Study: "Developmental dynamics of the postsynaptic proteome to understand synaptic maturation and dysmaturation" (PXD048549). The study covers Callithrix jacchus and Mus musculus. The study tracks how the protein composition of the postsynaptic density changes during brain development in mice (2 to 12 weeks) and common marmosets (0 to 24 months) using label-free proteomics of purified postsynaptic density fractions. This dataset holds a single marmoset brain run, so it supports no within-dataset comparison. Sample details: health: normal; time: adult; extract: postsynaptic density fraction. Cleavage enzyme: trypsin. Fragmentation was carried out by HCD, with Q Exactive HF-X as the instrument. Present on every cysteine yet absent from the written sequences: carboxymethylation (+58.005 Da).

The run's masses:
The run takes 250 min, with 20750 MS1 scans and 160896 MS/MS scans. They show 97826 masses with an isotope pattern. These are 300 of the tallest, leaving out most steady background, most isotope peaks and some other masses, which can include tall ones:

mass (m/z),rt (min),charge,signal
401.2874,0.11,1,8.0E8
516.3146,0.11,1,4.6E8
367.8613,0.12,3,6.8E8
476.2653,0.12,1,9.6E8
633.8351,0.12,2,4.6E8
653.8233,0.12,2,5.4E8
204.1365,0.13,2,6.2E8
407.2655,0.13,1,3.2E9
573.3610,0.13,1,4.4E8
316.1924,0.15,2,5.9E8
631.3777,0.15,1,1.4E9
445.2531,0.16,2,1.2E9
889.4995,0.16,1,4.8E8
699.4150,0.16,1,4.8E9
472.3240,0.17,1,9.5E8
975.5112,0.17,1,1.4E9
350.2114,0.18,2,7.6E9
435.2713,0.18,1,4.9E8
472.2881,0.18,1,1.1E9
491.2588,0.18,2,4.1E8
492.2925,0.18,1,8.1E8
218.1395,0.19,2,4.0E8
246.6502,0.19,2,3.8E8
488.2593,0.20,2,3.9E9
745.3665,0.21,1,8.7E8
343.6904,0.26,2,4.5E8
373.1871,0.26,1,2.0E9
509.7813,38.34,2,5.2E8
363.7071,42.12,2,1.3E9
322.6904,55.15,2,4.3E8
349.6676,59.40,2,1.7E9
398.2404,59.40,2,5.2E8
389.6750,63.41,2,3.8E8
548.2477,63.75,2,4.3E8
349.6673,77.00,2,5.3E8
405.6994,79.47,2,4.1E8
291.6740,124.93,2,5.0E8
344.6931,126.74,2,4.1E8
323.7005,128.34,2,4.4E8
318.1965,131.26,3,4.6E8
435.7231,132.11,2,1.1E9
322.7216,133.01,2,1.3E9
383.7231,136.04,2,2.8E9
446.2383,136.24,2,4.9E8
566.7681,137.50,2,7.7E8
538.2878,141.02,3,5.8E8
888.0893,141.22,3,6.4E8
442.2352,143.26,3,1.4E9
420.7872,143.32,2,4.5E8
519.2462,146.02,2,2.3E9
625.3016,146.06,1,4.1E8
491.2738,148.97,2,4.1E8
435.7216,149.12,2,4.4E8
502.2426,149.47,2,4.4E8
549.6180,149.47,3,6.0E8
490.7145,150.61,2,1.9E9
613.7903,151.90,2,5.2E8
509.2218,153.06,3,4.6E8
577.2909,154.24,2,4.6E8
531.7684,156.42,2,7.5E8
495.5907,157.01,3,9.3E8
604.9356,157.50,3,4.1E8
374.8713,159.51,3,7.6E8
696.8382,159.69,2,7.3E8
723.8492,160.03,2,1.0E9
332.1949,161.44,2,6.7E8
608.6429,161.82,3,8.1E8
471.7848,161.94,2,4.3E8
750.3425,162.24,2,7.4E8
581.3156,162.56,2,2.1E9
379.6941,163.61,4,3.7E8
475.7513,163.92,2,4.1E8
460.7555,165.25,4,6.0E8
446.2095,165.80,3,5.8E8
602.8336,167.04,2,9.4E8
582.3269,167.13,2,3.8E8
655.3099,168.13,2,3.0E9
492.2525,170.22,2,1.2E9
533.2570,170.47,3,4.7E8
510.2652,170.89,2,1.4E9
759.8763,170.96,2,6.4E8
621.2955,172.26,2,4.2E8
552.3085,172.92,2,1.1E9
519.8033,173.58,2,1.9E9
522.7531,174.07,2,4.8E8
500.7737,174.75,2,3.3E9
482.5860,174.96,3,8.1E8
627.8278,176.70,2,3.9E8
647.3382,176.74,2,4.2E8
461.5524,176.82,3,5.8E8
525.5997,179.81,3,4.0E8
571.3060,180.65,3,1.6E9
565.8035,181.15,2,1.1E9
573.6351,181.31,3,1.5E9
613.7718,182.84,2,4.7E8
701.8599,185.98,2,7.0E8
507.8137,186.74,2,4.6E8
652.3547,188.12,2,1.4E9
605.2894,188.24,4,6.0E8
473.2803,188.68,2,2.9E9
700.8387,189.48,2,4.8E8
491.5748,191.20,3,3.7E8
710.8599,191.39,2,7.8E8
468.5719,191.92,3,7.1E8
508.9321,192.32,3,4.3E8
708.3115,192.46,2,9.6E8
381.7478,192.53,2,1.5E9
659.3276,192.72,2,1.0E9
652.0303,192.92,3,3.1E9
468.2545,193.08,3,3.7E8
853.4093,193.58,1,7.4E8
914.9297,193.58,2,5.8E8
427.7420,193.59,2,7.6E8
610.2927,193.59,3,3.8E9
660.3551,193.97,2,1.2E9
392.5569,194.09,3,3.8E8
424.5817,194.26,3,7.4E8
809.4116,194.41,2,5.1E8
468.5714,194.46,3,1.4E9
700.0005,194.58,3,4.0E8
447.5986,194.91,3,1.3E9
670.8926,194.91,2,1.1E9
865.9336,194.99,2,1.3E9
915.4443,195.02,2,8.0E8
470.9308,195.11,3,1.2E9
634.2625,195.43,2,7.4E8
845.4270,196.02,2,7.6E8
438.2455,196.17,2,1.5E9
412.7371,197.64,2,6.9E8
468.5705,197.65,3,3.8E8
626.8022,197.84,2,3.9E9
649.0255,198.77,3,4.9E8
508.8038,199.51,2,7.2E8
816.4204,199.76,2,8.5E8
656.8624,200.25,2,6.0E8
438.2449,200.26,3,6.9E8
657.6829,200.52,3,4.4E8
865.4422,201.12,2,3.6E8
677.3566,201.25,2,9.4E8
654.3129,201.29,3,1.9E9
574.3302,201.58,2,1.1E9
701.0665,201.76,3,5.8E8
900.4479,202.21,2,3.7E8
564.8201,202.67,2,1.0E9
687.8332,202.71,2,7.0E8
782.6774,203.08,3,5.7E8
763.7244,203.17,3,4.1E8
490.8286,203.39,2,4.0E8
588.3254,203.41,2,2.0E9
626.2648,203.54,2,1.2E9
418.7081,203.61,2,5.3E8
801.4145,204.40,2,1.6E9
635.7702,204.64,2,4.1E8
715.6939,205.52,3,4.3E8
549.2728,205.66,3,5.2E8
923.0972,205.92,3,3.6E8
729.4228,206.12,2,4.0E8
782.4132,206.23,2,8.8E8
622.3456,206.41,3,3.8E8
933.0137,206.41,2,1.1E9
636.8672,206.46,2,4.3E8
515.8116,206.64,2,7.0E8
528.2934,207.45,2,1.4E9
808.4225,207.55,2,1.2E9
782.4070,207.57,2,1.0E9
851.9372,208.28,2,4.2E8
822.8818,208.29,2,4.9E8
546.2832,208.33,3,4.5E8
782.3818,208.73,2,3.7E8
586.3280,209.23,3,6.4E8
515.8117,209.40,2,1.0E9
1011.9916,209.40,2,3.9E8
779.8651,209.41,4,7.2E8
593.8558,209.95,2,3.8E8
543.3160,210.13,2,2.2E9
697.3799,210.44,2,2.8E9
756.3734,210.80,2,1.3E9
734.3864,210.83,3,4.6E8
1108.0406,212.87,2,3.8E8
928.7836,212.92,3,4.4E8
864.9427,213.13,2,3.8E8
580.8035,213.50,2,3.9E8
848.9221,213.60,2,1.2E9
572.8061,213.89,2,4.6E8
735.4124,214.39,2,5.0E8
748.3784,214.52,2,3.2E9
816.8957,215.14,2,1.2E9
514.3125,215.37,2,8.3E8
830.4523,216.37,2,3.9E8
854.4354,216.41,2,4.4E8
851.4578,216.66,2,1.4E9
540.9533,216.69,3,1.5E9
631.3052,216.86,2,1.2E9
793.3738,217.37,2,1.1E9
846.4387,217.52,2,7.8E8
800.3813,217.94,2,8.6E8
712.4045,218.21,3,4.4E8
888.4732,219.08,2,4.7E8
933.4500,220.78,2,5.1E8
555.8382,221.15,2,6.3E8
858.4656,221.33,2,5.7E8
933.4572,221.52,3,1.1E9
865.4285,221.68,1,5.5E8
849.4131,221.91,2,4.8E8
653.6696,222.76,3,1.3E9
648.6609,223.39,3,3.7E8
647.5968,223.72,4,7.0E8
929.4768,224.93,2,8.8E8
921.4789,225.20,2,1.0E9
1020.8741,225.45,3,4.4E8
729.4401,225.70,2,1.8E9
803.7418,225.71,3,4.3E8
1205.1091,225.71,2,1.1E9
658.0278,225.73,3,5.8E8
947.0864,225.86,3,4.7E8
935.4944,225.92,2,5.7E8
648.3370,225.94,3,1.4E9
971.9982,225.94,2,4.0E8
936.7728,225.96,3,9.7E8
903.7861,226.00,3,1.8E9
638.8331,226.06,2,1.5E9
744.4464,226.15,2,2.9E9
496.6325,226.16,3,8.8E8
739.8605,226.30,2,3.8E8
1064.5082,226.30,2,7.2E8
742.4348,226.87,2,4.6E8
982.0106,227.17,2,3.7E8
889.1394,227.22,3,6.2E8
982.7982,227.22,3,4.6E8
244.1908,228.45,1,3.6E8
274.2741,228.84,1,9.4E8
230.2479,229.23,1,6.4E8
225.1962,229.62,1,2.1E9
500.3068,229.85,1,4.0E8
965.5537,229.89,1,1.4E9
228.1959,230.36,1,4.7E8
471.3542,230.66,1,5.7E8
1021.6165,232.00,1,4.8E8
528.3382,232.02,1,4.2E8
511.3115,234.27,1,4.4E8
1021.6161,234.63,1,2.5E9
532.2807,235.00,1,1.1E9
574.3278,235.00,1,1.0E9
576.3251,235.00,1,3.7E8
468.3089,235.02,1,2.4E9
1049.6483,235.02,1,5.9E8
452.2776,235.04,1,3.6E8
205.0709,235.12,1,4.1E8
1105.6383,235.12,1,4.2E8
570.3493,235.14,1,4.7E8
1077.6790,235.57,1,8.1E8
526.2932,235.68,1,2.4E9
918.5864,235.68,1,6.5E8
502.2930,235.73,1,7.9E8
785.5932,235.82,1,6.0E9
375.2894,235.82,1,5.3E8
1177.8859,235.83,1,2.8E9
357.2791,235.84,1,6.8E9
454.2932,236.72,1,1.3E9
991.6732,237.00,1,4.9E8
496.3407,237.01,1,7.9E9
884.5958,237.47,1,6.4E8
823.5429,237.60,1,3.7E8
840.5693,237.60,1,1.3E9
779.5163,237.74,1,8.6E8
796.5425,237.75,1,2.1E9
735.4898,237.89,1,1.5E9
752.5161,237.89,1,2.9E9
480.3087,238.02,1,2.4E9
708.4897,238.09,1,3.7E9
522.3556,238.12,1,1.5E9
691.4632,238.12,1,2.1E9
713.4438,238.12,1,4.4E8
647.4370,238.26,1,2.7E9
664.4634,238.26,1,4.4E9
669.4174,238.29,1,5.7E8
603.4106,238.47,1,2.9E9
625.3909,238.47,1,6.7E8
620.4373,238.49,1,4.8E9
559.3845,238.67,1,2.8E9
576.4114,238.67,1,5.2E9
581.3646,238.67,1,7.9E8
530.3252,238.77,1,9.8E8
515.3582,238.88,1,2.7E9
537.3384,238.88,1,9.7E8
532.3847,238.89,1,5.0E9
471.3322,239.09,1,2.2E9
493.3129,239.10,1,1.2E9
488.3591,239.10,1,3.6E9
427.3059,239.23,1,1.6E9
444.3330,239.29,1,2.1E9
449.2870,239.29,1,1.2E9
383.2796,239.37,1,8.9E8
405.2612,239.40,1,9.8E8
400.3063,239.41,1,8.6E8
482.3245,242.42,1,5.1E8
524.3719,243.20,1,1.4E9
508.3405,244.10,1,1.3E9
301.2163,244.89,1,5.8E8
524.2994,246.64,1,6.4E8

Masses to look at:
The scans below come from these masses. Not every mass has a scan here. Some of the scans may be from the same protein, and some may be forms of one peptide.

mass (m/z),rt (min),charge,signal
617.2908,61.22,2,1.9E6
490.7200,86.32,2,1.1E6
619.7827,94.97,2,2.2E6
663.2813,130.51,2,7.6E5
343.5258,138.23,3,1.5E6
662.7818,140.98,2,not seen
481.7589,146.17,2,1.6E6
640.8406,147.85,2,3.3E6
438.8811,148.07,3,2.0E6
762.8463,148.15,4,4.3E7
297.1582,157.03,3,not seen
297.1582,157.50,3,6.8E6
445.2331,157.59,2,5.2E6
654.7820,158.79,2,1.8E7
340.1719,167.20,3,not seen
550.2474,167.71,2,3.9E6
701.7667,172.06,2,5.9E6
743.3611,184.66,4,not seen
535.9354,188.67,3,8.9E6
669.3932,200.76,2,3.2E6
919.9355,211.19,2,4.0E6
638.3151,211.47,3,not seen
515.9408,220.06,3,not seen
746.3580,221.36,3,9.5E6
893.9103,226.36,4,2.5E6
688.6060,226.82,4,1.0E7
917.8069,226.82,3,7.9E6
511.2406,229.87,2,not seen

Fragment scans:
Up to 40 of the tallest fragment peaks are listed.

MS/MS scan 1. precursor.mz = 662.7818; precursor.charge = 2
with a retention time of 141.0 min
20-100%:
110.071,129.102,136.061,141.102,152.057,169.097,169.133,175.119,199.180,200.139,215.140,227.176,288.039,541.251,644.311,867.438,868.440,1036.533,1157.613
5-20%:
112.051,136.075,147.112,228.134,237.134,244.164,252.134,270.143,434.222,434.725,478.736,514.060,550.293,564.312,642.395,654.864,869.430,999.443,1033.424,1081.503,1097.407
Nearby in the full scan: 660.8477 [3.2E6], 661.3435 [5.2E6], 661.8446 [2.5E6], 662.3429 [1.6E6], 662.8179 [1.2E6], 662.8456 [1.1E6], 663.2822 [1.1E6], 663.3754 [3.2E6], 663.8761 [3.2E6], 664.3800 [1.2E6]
Match: NLCSDDTPM[+15.9949]VR [tentative]
Peak annotations: 175.119 -> y1, 200.139 -> a2, 228.134 -> b2, 1033.424 -> y9-64, 1097.407 -> y9

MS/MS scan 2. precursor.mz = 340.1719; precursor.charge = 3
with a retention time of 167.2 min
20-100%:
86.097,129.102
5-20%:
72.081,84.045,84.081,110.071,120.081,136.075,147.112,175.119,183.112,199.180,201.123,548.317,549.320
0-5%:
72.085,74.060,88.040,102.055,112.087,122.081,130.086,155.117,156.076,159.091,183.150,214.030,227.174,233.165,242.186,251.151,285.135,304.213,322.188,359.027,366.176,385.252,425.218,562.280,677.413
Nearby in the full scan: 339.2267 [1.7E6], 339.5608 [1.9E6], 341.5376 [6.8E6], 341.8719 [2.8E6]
Match: EVDLHFMK [leaning]
Peak annotations: 72.081 -> imm V, 74.060 -> y1^2, 84.045 -> imm E-18, 84.081 -> imm K-17, 86.097 -> imm L/I, 88.040 -> imm D, 102.055 -> a1, 110.071 -> imm H, 120.081 -> imm F, 129.102 -> y1-18, 130.086 -> y1-17, 147.112 -> y1, 201.123 -> a2, 251.151 -> int(LH), 285.135 -> int(HF), 366.176 -> int(DLH), 425.218 -> y3, 562.280 -> y4

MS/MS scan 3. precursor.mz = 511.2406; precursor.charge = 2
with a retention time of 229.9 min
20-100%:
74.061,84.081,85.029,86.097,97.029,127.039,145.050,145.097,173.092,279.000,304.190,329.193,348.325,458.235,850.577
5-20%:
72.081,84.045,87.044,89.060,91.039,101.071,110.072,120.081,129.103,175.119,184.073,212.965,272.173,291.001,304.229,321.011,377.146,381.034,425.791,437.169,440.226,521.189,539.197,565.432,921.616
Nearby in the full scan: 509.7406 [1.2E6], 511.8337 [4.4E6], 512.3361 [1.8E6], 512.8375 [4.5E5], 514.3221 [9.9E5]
Match: not identified

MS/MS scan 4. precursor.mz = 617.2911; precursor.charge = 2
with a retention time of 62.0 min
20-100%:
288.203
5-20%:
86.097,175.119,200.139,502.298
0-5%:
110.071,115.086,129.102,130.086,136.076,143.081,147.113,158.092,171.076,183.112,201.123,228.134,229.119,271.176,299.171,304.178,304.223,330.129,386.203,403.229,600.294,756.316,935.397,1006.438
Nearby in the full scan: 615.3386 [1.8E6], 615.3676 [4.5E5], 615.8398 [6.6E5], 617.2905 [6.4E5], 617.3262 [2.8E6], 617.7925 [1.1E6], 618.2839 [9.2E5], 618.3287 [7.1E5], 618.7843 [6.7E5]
Match: NLASDEQDSVR [leaning]
Peak annotations: 86.097 -> imm L/I, 158.092 -> y1-17, 175.119 -> y1, 200.139 -> a2, 228.134 -> b2, 271.176 -> a3, 299.171 -> b3, 386.203 -> b4, 935.397 -> y8, 1006.438 -> y9

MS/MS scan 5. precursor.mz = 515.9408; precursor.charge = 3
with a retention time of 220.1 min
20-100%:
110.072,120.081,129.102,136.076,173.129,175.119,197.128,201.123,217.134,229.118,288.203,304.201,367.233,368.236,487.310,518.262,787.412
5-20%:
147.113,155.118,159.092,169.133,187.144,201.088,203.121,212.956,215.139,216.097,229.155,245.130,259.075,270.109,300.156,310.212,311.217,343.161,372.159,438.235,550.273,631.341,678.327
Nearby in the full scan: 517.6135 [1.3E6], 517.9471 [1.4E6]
Match: ENVIMSQILPCIK [fairly confident]
Peak annotations: 129.102 -> y1-18, 147.113 -> y1, 216.097 -> a2, 343.161 -> b3, 438.235 -> b4-18, 518.262 -> y4, 631.341 -> y5

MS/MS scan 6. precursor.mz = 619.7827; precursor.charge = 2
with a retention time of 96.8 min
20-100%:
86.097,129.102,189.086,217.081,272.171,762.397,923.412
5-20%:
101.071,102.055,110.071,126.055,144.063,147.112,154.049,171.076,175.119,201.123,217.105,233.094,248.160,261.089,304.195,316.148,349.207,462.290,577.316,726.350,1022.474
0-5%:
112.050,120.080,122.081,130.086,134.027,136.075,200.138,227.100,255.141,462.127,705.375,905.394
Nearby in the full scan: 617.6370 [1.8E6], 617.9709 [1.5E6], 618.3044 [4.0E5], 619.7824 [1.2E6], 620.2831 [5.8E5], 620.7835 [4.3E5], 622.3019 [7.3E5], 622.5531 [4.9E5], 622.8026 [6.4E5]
Match: SEVCGQDITTK [confident]
Peak annotations: 86.097 -> imm L/I, 101.071 -> imm Q, 102.055 -> imm E, 129.102 -> y1-18, 130.086 -> y1-17, 147.112 -> y1, 189.086 -> a2, 217.081 -> b2, 233.094 -> int(VC-28), 248.160 -> y2, 261.089 -> int(VC), 316.148 -> b3, 349.207 -> y3, 462.127 -> int(CGQD), 462.290 -> y4, 577.316 -> y5, 705.375 -> y6, 762.397 -> y7, 905.394 -> y8-18, 923.412 -> y8, 1022.474 -> y9

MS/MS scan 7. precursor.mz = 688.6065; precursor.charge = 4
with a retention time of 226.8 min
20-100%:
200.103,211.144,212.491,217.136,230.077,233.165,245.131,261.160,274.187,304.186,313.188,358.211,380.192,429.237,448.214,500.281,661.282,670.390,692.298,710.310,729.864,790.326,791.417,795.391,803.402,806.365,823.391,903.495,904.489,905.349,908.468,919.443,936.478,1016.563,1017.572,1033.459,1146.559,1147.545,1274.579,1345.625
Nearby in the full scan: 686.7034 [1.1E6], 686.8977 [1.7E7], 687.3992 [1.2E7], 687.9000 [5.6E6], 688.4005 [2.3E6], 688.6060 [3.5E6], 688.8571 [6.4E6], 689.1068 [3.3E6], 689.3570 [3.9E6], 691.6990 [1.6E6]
Match: DNTIEHLLPLFLAQLKDECPEVR [confident]
Peak annotations: 200.103 -> int(AQ), 211.144 -> int(LP), 230.077 -> b2, 233.165 -> int(LF-28), 261.160 -> int(LF), 274.187 -> y2, 313.188 -> int(LAQ), 358.211 -> int(PLF), 380.192 -> int(IEH), 500.281 -> y4, 670.390 -> int(PLFLAQ), 692.298 -> b6-18, 710.310 -> b6, 729.864 -> y12^2, 803.402 -> y13^2, 806.365 -> b7-17, 823.391 -> b7, 908.468 -> y15^2, 919.443 -> b8-17, 936.478 -> b8, 1033.459 -> y8, 1345.625 -> y11

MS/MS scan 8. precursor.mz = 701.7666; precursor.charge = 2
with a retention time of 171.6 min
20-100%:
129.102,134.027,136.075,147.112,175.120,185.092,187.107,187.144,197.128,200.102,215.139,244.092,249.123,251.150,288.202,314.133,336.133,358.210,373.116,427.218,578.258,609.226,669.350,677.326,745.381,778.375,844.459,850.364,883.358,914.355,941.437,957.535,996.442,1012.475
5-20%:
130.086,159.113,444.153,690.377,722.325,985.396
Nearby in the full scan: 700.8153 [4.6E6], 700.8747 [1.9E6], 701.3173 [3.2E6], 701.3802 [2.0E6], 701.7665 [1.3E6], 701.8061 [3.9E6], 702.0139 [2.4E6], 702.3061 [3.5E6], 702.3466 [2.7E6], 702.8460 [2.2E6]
Match: EFCENLSADCR [fairly confident]
Peak annotations: 175.120 -> y1, 249.123 -> a2, 336.133 -> y2, 609.226 -> y5, 722.325 -> y6

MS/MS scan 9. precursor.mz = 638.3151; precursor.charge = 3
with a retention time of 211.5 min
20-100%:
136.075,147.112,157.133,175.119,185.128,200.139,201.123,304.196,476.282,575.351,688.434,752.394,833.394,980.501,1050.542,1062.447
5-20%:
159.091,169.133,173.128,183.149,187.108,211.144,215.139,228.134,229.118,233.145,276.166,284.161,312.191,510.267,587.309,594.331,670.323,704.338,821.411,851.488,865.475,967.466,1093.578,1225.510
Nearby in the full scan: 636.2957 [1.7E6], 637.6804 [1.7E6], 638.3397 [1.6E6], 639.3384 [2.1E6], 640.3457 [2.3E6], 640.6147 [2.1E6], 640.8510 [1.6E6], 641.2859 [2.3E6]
Match: DRFGIDDQDYLVSLTR [fairly confident]
Peak annotations: 136.075 -> imm Y, 175.119 -> y1, 276.166 -> y2, 476.282 -> y4, 575.351 -> y5, 688.434 -> y6, 704.338 -> b6, 821.411 -> y14^2, 1062.447 -> b9, 1225.510 -> b10

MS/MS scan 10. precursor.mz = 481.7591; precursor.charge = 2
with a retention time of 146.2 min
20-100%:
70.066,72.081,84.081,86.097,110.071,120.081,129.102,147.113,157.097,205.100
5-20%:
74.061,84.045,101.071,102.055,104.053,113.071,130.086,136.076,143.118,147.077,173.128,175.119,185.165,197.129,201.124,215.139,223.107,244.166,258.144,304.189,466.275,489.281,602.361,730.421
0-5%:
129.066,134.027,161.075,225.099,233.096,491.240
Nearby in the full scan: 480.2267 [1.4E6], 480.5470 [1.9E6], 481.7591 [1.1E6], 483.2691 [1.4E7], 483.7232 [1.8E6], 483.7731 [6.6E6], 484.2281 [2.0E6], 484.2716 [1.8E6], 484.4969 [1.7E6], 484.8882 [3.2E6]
Match: TMQLNLSR [confident]
Peak annotations: 74.061 -> a1, 84.045 -> imm Q-17, 86.097 -> imm L/I, 101.071 -> imm Q, 104.053 -> imm M, 175.119 -> y1, 205.100 -> a2, 233.096 -> b2, 489.281 -> y4, 602.361 -> y5, 730.421 -> y6

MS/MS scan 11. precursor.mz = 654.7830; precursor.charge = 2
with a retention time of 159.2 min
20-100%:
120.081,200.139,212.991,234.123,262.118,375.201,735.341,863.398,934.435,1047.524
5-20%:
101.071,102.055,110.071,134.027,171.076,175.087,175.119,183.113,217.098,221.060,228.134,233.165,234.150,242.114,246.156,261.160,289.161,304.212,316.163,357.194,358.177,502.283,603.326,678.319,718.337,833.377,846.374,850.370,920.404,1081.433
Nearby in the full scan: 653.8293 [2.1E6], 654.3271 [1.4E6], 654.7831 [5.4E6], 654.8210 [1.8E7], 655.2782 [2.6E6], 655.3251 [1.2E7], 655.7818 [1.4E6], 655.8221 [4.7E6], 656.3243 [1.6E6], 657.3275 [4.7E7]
Match: NLCSDDTPMVR [confident]
Peak annotations: 175.119 -> y1, 200.139 -> a2, 228.134 -> b2, 502.283 -> y4, 603.326 -> y5, 833.377 -> y7, 920.404 -> y8, 1081.433 -> y9

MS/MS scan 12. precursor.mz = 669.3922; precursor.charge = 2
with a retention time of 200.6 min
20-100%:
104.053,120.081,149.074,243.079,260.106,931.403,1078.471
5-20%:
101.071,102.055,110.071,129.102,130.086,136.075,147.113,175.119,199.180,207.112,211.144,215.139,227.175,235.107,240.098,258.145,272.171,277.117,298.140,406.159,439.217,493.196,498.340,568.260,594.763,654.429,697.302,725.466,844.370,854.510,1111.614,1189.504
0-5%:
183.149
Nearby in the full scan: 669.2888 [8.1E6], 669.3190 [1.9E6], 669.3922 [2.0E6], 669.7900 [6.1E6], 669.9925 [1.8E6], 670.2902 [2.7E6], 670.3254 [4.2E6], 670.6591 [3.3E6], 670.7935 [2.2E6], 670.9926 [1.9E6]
Match: ILEQEAGVLLPR [fairly confident]
Peak annotations: 101.071 -> imm Q, 102.055 -> imm E, 175.119 -> y1, 199.180 -> a2, 227.175 -> b2, 272.171 -> y2, 498.340 -> y4, 654.429 -> y6, 725.466 -> y7, 854.510 -> y8, 1111.614 -> y10
Likely also present: MQFSFEEYEK, charge 2, m/z 669.29; its peaks: 147.113 -> y1, 260.106 -> b2, 439.217 -> y3, 568.260 -> y4, 697.302 -> y5, 844.370 -> y6, 931.403 -> y7, 1078.471 -> y8

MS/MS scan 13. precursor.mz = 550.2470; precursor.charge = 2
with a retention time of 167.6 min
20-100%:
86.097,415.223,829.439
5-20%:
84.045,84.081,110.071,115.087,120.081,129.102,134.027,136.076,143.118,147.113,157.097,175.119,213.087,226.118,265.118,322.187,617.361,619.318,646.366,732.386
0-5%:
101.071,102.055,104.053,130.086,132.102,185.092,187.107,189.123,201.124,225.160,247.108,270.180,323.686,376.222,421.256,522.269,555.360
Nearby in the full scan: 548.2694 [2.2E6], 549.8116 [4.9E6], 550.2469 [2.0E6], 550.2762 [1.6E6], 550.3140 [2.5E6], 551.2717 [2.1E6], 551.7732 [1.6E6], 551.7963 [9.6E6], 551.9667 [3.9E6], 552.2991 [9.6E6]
Match: EYCPQVFR [fairly confident]
Peak annotations: 84.045 -> imm E-18, 101.071 -> imm Q, 102.055 -> a1, 120.081 -> imm F, 136.076 -> imm Y, 175.119 -> y1, 265.118 -> a2, 322.187 -> y2, 323.686 -> y5^2, 421.256 -> y3, 646.366 -> y5
Likely also present: VGIPDLQQTK, charge 2, m/z 549.81; its peaks: 147.113 -> y1, 157.097 -> b2, 270.180 -> b3, 376.222 -> y3, 617.361 -> y5, 732.386 -> y6, 829.439 -> y7

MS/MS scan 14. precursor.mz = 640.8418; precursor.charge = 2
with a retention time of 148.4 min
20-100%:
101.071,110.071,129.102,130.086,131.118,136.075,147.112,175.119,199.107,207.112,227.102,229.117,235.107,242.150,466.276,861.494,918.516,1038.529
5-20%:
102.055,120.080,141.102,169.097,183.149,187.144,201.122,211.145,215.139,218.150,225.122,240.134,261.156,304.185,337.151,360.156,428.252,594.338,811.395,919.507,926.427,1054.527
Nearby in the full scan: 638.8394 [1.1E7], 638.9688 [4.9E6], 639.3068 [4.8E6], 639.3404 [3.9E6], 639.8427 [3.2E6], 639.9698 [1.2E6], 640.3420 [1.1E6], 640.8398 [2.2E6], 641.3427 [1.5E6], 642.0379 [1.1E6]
Match: SFQGPAVQPPPR [confident]
Peak annotations: 101.071 -> imm Q, 120.080 -> imm F, 175.119 -> y1, 207.112 -> a2, 235.107 -> b2, 466.276 -> y4, 594.338 -> y5, 861.494 -> y8, 918.516 -> y9

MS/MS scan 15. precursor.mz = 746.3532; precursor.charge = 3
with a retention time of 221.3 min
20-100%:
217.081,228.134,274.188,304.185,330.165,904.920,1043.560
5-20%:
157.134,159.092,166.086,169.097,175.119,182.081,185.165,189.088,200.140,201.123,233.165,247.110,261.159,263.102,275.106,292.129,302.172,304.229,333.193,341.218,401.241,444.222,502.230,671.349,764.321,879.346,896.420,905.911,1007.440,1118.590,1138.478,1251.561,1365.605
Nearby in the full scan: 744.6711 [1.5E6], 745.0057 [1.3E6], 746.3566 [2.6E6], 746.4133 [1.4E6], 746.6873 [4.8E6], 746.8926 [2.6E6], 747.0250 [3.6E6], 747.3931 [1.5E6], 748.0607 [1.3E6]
Match: TDLVPAFQNLMKDCEAEVR [fairly confident]
Peak annotations: 169.097 -> int(PA), 175.119 -> y1, 189.088 -> a2, 200.140 -> int(NL-28), 217.081 -> b2, 228.134 -> int(NL), 274.188 -> y2, 302.172 -> a3, 330.165 -> b3, 444.222 -> int(PAFQ), 671.349 -> b12-17^2, 764.321 -> y6, 879.346 -> y7, 904.920 -> y15^2, 1007.440 -> y8, 1138.478 -> y9, 1251.561 -> y10, 1365.605 -> y11

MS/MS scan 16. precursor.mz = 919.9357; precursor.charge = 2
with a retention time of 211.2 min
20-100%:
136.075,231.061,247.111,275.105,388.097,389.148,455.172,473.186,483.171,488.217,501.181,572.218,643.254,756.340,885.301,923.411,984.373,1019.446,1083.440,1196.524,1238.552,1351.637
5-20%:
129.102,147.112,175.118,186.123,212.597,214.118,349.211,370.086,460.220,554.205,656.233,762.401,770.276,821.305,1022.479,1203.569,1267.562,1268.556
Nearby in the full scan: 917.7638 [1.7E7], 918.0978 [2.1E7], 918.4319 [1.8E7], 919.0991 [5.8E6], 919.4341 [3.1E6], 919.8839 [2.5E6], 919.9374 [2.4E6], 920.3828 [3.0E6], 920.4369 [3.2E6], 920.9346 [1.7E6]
Relative to scan 6, the neutral mass is about 600.31 Da heavier. The peaks in common include that scan's y1, y3, y7, y8 and y9.
Match: CINVLSEVCGQDITTK [fairly confident]
Peak annotations: 129.102 -> y1-18, 147.112 -> y1, 247.111 -> a2, 275.105 -> b2, 349.211 -> y3, 389.148 -> b3, 460.220 -> a4, 488.217 -> b4, 762.401 -> y7, 923.411 -> y8, 1022.479 -> y9, 1238.552 -> y11, 1351.637 -> y12

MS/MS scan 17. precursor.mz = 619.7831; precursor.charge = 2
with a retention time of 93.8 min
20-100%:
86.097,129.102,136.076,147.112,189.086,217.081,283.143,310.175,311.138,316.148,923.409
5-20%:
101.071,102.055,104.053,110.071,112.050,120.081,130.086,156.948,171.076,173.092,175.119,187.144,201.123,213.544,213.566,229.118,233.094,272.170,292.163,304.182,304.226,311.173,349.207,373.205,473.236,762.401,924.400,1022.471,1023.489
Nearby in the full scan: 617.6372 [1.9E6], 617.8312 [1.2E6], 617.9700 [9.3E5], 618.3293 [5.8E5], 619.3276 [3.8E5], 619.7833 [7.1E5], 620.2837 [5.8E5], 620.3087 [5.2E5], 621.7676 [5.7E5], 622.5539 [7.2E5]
The same precursor as scan 6, but 3 min earlier. The peaks in common include scan 6's b2, b3, y1, y3, y7, y8 and y9.
Match: SEVCGQDITTK [confident]
Peak annotations: 86.097 -> imm L/I, 101.071 -> imm Q, 102.055 -> imm E, 129.102 -> y1-18, 130.086 -> y1-17, 147.112 -> y1, 189.086 -> a2, 201.123 -> int(EV-28), 217.081 -> b2, 229.118 -> int(EV), 316.148 -> b3, 349.207 -> y3, 762.401 -> y7, 923.409 -> y8, 1022.471 -> y9

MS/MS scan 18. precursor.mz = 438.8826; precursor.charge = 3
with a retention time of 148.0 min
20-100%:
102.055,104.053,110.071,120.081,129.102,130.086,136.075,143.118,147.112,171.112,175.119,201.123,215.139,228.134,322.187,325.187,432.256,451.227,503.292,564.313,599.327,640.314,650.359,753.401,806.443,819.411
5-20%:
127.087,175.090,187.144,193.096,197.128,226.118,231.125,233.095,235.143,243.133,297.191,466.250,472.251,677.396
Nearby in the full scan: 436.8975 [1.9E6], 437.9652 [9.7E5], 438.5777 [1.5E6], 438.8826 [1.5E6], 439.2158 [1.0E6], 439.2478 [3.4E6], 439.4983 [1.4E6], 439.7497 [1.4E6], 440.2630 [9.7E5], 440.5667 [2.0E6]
Match: VAMCVLSSPHGR [fairly confident]
Peak annotations: 104.053 -> imm M, 110.071 -> imm H, 143.118 -> a2, 171.112 -> b2, 175.119 -> y1, 466.250 -> y4, 640.314 -> y6, 753.401 -> y7

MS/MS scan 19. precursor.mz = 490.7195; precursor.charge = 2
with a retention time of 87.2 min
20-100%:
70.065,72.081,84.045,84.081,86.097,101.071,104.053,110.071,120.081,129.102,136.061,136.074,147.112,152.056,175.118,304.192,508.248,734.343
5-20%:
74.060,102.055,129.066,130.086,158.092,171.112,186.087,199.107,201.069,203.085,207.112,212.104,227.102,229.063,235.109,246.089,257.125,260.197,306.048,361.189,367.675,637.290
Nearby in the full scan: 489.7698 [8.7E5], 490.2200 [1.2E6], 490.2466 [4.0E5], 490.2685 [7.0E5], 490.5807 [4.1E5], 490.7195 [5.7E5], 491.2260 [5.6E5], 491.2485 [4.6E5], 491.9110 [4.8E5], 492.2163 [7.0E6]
Match: no confident match

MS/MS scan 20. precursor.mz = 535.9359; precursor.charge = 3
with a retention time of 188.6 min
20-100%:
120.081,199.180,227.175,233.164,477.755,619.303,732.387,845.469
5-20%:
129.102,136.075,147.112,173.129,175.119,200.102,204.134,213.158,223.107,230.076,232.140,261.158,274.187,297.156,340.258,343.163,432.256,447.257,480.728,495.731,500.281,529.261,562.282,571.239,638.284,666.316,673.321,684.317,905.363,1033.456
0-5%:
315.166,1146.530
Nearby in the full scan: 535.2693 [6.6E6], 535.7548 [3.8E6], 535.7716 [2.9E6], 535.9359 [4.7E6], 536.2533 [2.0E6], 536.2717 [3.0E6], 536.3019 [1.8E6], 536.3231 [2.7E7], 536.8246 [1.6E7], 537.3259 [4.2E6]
Against scan 7, the neutral mass is about 1145.61 Da lighter. Recurring here: scan 7's y2, y4 and y8.
Match: FLAQLKDECPEVR [fairly confident]
Peak annotations: 120.081 -> imm F, 175.119 -> y1, 233.164 -> a2, 261.158 -> b2, 274.187 -> y2, 500.281 -> y4, 673.321 -> y11^2, 905.363 -> y7, 1033.456 -> y8

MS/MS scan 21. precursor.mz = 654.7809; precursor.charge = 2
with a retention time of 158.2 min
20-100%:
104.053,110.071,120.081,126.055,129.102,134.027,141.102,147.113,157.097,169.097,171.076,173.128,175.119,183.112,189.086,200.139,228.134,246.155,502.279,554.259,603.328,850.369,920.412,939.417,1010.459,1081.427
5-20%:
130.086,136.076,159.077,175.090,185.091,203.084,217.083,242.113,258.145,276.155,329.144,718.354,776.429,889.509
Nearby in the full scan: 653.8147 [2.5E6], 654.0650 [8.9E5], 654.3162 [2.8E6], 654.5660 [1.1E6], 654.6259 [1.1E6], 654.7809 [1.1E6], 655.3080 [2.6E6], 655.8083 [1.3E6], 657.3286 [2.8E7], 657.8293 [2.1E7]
Same precursor as scan 11. The peaks in common include scan 11's b2, y1, y4, y5, y8 and y9.
Match: NLCSDDTPMVR [confident]
Peak annotations: 104.053 -> imm M, 175.119 -> y1, 200.139 -> a2, 228.134 -> b2, 502.279 -> y4, 603.328 -> y5, 718.354 -> y6, 920.412 -> y8, 1081.427 -> y9

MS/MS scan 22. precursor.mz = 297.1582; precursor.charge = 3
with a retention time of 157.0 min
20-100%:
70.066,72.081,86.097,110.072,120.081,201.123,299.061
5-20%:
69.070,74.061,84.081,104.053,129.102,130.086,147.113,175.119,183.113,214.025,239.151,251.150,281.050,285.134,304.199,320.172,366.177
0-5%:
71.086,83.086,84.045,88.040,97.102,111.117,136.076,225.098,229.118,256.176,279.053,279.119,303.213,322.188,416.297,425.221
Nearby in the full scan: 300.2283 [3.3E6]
Match: VDLHFMK [doubtful]
Peak annotations: 72.081 -> imm V, 74.061 -> y1^2, 84.081 -> imm K-17, 86.097 -> imm L/I, 88.040 -> imm D, 104.053 -> imm M, 110.072 -> imm H, 120.081 -> imm F, 129.102 -> y1-18, 130.086 -> y1-17, 147.113 -> y1, 201.123 -> int(DL-28), 229.118 -> int(DL), 251.150 -> int(LH), 279.119 -> int(FM), 285.134 -> int(HF), 366.177 -> int(DLH), 425.221 -> y3

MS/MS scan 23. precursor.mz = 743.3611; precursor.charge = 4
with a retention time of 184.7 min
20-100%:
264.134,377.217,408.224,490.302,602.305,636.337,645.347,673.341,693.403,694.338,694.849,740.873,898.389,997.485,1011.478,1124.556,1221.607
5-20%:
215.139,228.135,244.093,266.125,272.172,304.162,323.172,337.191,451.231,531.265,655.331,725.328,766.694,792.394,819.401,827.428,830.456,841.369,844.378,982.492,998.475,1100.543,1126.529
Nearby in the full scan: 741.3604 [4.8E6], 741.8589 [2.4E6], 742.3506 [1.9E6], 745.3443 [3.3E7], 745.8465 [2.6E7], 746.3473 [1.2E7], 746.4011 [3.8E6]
Match: GHAPPAAAPGPAQLSS[+79.9663]PTREPPQLEEER [leaning]; or GHAPPAAAPGPAQLS[+79.9663]SPTREPPQLEEER [doubtful]
Peak annotations, taking the likeliest candidate: 266.125 -> b3, 304.162 -> y2, 323.172 -> int(PPQ), 408.224 -> int(PPAAA), 451.231 -> int(PGPAQ), 531.265 -> b6, 602.305 -> b7, 645.347 -> a8, 655.331 -> b8-18, 673.341 -> b8, 694.338 -> int(PPQLEE), 740.873 -> y12^2, 766.694 -> y20^3, 827.428 -> b10, 997.485 -> y8, 1100.543 -> y20-98^2, 1126.529 -> y9

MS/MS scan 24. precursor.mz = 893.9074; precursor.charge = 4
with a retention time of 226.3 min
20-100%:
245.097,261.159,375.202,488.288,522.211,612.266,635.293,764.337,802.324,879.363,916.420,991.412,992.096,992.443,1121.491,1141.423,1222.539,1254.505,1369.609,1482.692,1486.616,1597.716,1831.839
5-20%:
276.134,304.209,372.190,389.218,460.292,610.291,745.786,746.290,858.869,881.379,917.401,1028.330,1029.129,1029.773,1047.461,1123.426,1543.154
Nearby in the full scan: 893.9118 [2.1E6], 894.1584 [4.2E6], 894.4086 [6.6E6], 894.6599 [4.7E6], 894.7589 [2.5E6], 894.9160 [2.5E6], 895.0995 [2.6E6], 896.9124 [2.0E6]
Match: VQFILGTEDDDEEHLPHDLFTELDEICWR [tentative]; or VQFILGTEDDDEEHIPHDLFTELDEICWR [tentative]
Peak annotations, taking the likeliest candidate: 261.159 -> int(FI), 276.134 -> int(QF), 375.202 -> b3, 389.218 -> int(QFI), 460.292 -> a4, 488.288 -> b4, 522.211 -> y3, 635.293 -> y4, 764.337 -> y5, 879.363 -> y6, 916.420 -> y14^2, 991.412 -> y24^3, 992.443 -> y7, 1029.129 -> y25^3, 1121.491 -> y8, 1222.539 -> y9, 1369.609 -> y10, 1482.692 -> y11, 1486.616 -> y24^2, 1543.154 -> y25^2, 1597.716 -> y12, 1831.839 -> y14

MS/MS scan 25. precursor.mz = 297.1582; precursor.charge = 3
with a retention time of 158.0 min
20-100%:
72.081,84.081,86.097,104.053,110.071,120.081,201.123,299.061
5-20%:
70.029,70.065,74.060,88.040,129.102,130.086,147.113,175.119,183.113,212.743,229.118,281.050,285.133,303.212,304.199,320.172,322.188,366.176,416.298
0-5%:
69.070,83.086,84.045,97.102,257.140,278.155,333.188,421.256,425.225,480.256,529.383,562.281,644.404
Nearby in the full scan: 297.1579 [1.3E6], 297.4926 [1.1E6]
Match: VDLHFMK [fairly confident]
Peak annotations: 72.081 -> imm V, 74.060 -> y1^2, 84.081 -> imm K-17, 86.097 -> imm L/I, 88.040 -> imm D, 104.053 -> imm M, 110.071 -> imm H, 120.081 -> imm F, 129.102 -> y1-18, 130.086 -> y1-17, 147.113 -> y1, 201.123 -> int(DL-28), 229.118 -> int(DL), 278.155 -> y2, 366.176 -> int(DLH), 425.225 -> y3, 562.281 -> y4

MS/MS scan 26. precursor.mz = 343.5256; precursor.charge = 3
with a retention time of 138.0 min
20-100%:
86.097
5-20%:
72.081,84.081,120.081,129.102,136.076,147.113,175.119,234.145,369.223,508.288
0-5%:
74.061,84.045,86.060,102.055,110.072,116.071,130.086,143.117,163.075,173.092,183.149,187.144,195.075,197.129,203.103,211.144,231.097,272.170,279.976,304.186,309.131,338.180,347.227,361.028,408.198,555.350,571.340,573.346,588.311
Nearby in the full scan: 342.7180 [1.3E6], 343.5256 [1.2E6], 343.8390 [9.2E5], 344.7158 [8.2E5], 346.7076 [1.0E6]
Match: NHGVLGLYR [leaning]
Peak annotations: 72.081 -> imm V, 86.097 -> imm L/I, 110.072 -> imm H, 136.076 -> imm Y, 175.119 -> y1, 309.131 -> b3, 338.180 -> y2, 408.198 -> b4, 508.288 -> y4

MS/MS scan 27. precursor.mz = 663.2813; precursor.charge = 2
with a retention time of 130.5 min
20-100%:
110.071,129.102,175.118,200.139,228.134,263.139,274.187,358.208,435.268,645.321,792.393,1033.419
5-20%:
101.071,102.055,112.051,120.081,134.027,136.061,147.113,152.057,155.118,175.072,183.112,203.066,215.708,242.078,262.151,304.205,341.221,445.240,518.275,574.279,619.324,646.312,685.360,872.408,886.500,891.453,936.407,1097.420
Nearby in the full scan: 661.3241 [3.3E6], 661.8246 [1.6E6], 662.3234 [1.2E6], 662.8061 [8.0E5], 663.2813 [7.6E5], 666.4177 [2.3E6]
Match: NLCSDDTPM[+15.9949]VR via the M+1 peak [confident]
Peak annotations: 175.118 -> y1, 200.139 -> a2, 228.134 -> b2, 274.187 -> y2, 518.275 -> y4, 619.324 -> y5, 872.408 -> y8-64, 936.407 -> y8, 1033.419 -> y9-64, 1097.420 -> y9

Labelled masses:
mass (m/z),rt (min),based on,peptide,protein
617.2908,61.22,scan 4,NLASDEQDSVR (uncertain),"PPP2R1A (or a close relative), if the peptide is right"
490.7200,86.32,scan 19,unknown,-
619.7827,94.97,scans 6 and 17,SEVCGQDITTK,PPP2R1A
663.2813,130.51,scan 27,NLCSDDTPM[+15.9949]VR via the M+1 peak,PPP2R1A
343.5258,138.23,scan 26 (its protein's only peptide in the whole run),NHGVLGLYR (uncertain),"SLC25A1, if the peptide is right (rests on one peptide)"
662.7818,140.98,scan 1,NLCSDDTPM[+15.9949]VR (uncertain),"PPP2R1A, if the peptide is right"
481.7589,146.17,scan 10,TMQLNLSR,Ubr4
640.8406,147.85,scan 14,SFQGPAVQPPPR,TMEM163
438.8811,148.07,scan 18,VAMCVLSSPHGR,Ubr4
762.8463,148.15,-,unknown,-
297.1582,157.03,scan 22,VDLHFMK (only a guess),"SLC4A10 (or a close relative), if the peptide is right"
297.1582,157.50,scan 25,VDLHFMK,SLC4A10 (or a close relative)
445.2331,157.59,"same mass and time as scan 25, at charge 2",VDLHFMK,SLC4A10 (or a close relative)
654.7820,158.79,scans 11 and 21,NLCSDDTPMVR,PPP2R1A
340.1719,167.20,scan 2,EVDLHFMK (uncertain),"SLC4A10, if the peptide is right"
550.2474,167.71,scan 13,EYCPQVFR,PIP4K2C
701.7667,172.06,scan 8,EFCENLSADCR,PPP2R1A
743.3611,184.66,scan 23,GHAPPAAAPGPAQLSS[+79.9663]PTREPPQLEEER (site uncertain),TMEM163
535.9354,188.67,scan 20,FLAQLKDECPEVR,PPP2R1A (or a close relative)
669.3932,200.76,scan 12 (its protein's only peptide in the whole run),ILEQEAGVLLPR,OPLAH (rests on one peptide)
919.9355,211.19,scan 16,CINVLSEVCGQDITTK,PPP2R1A
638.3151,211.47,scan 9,DRFGIDDQDYLVSLTR,PIP4K2C
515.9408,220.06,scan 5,ENVIMSQILPCIK,PPP2R1A
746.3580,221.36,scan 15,TDLVPAFQNLMKDCEAEVR,PPP2R1A
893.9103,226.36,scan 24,VQFILGTEDDDEEHLPHDLFTELDEICWR (I or L uncertain),SLC4A10
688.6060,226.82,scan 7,DNTIEHLLPLFLAQLKDECPEVR,PPP2R1A
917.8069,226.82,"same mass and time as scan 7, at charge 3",DNTIEHLLPLFLAQLKDECPEVR,PPP2R1A
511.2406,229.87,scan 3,unknown,-

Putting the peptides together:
- Scans 5, 6, 7, 8, 11, 15, 16, 17, 20, 21 and 27: 8 peptides of Protein phosphatase 2 scaffold subunit Aalpha (PPP2R1A, A0A8I4A5P0). These scans cover residues 172-182, 281-299, 308-331, 359-381 and 504-519 of its 633 residues. 1 of the peptides could also come from a close relative. Scans 1 and 4 may belong here too.
- Scans 9 and 13: 2 peptides of Phosphatidylinositol 5-phosphate 4-kinase type-2 gamma (PIP4K2C, U3F866). These scans cover residues 102-109 and 113-128 of its 421 residues.
- Scans 10 and 18: 2 peptides of E3 ubiquitin-protein ligase UBR4 (Ubr4, A2AN08, Mus musculus). These scans cover residues 1895-1906 and 2372-2379 of its 5180 residues.
- Scans 14 and 23: 2 peptides of Transmembrane protein 163 (TMEM163, U3EK94). These scans cover residues 11-50 of its 289 residues.
- Scans 24 and 25: 2 peptides of Anion exchange protein (SLC4A10, F7II03). These scans cover residues 99-127 and 317-323 of its 1136 residues. 1 of the peptides could also come from a close relative. Scans 2 and 22 may belong here too.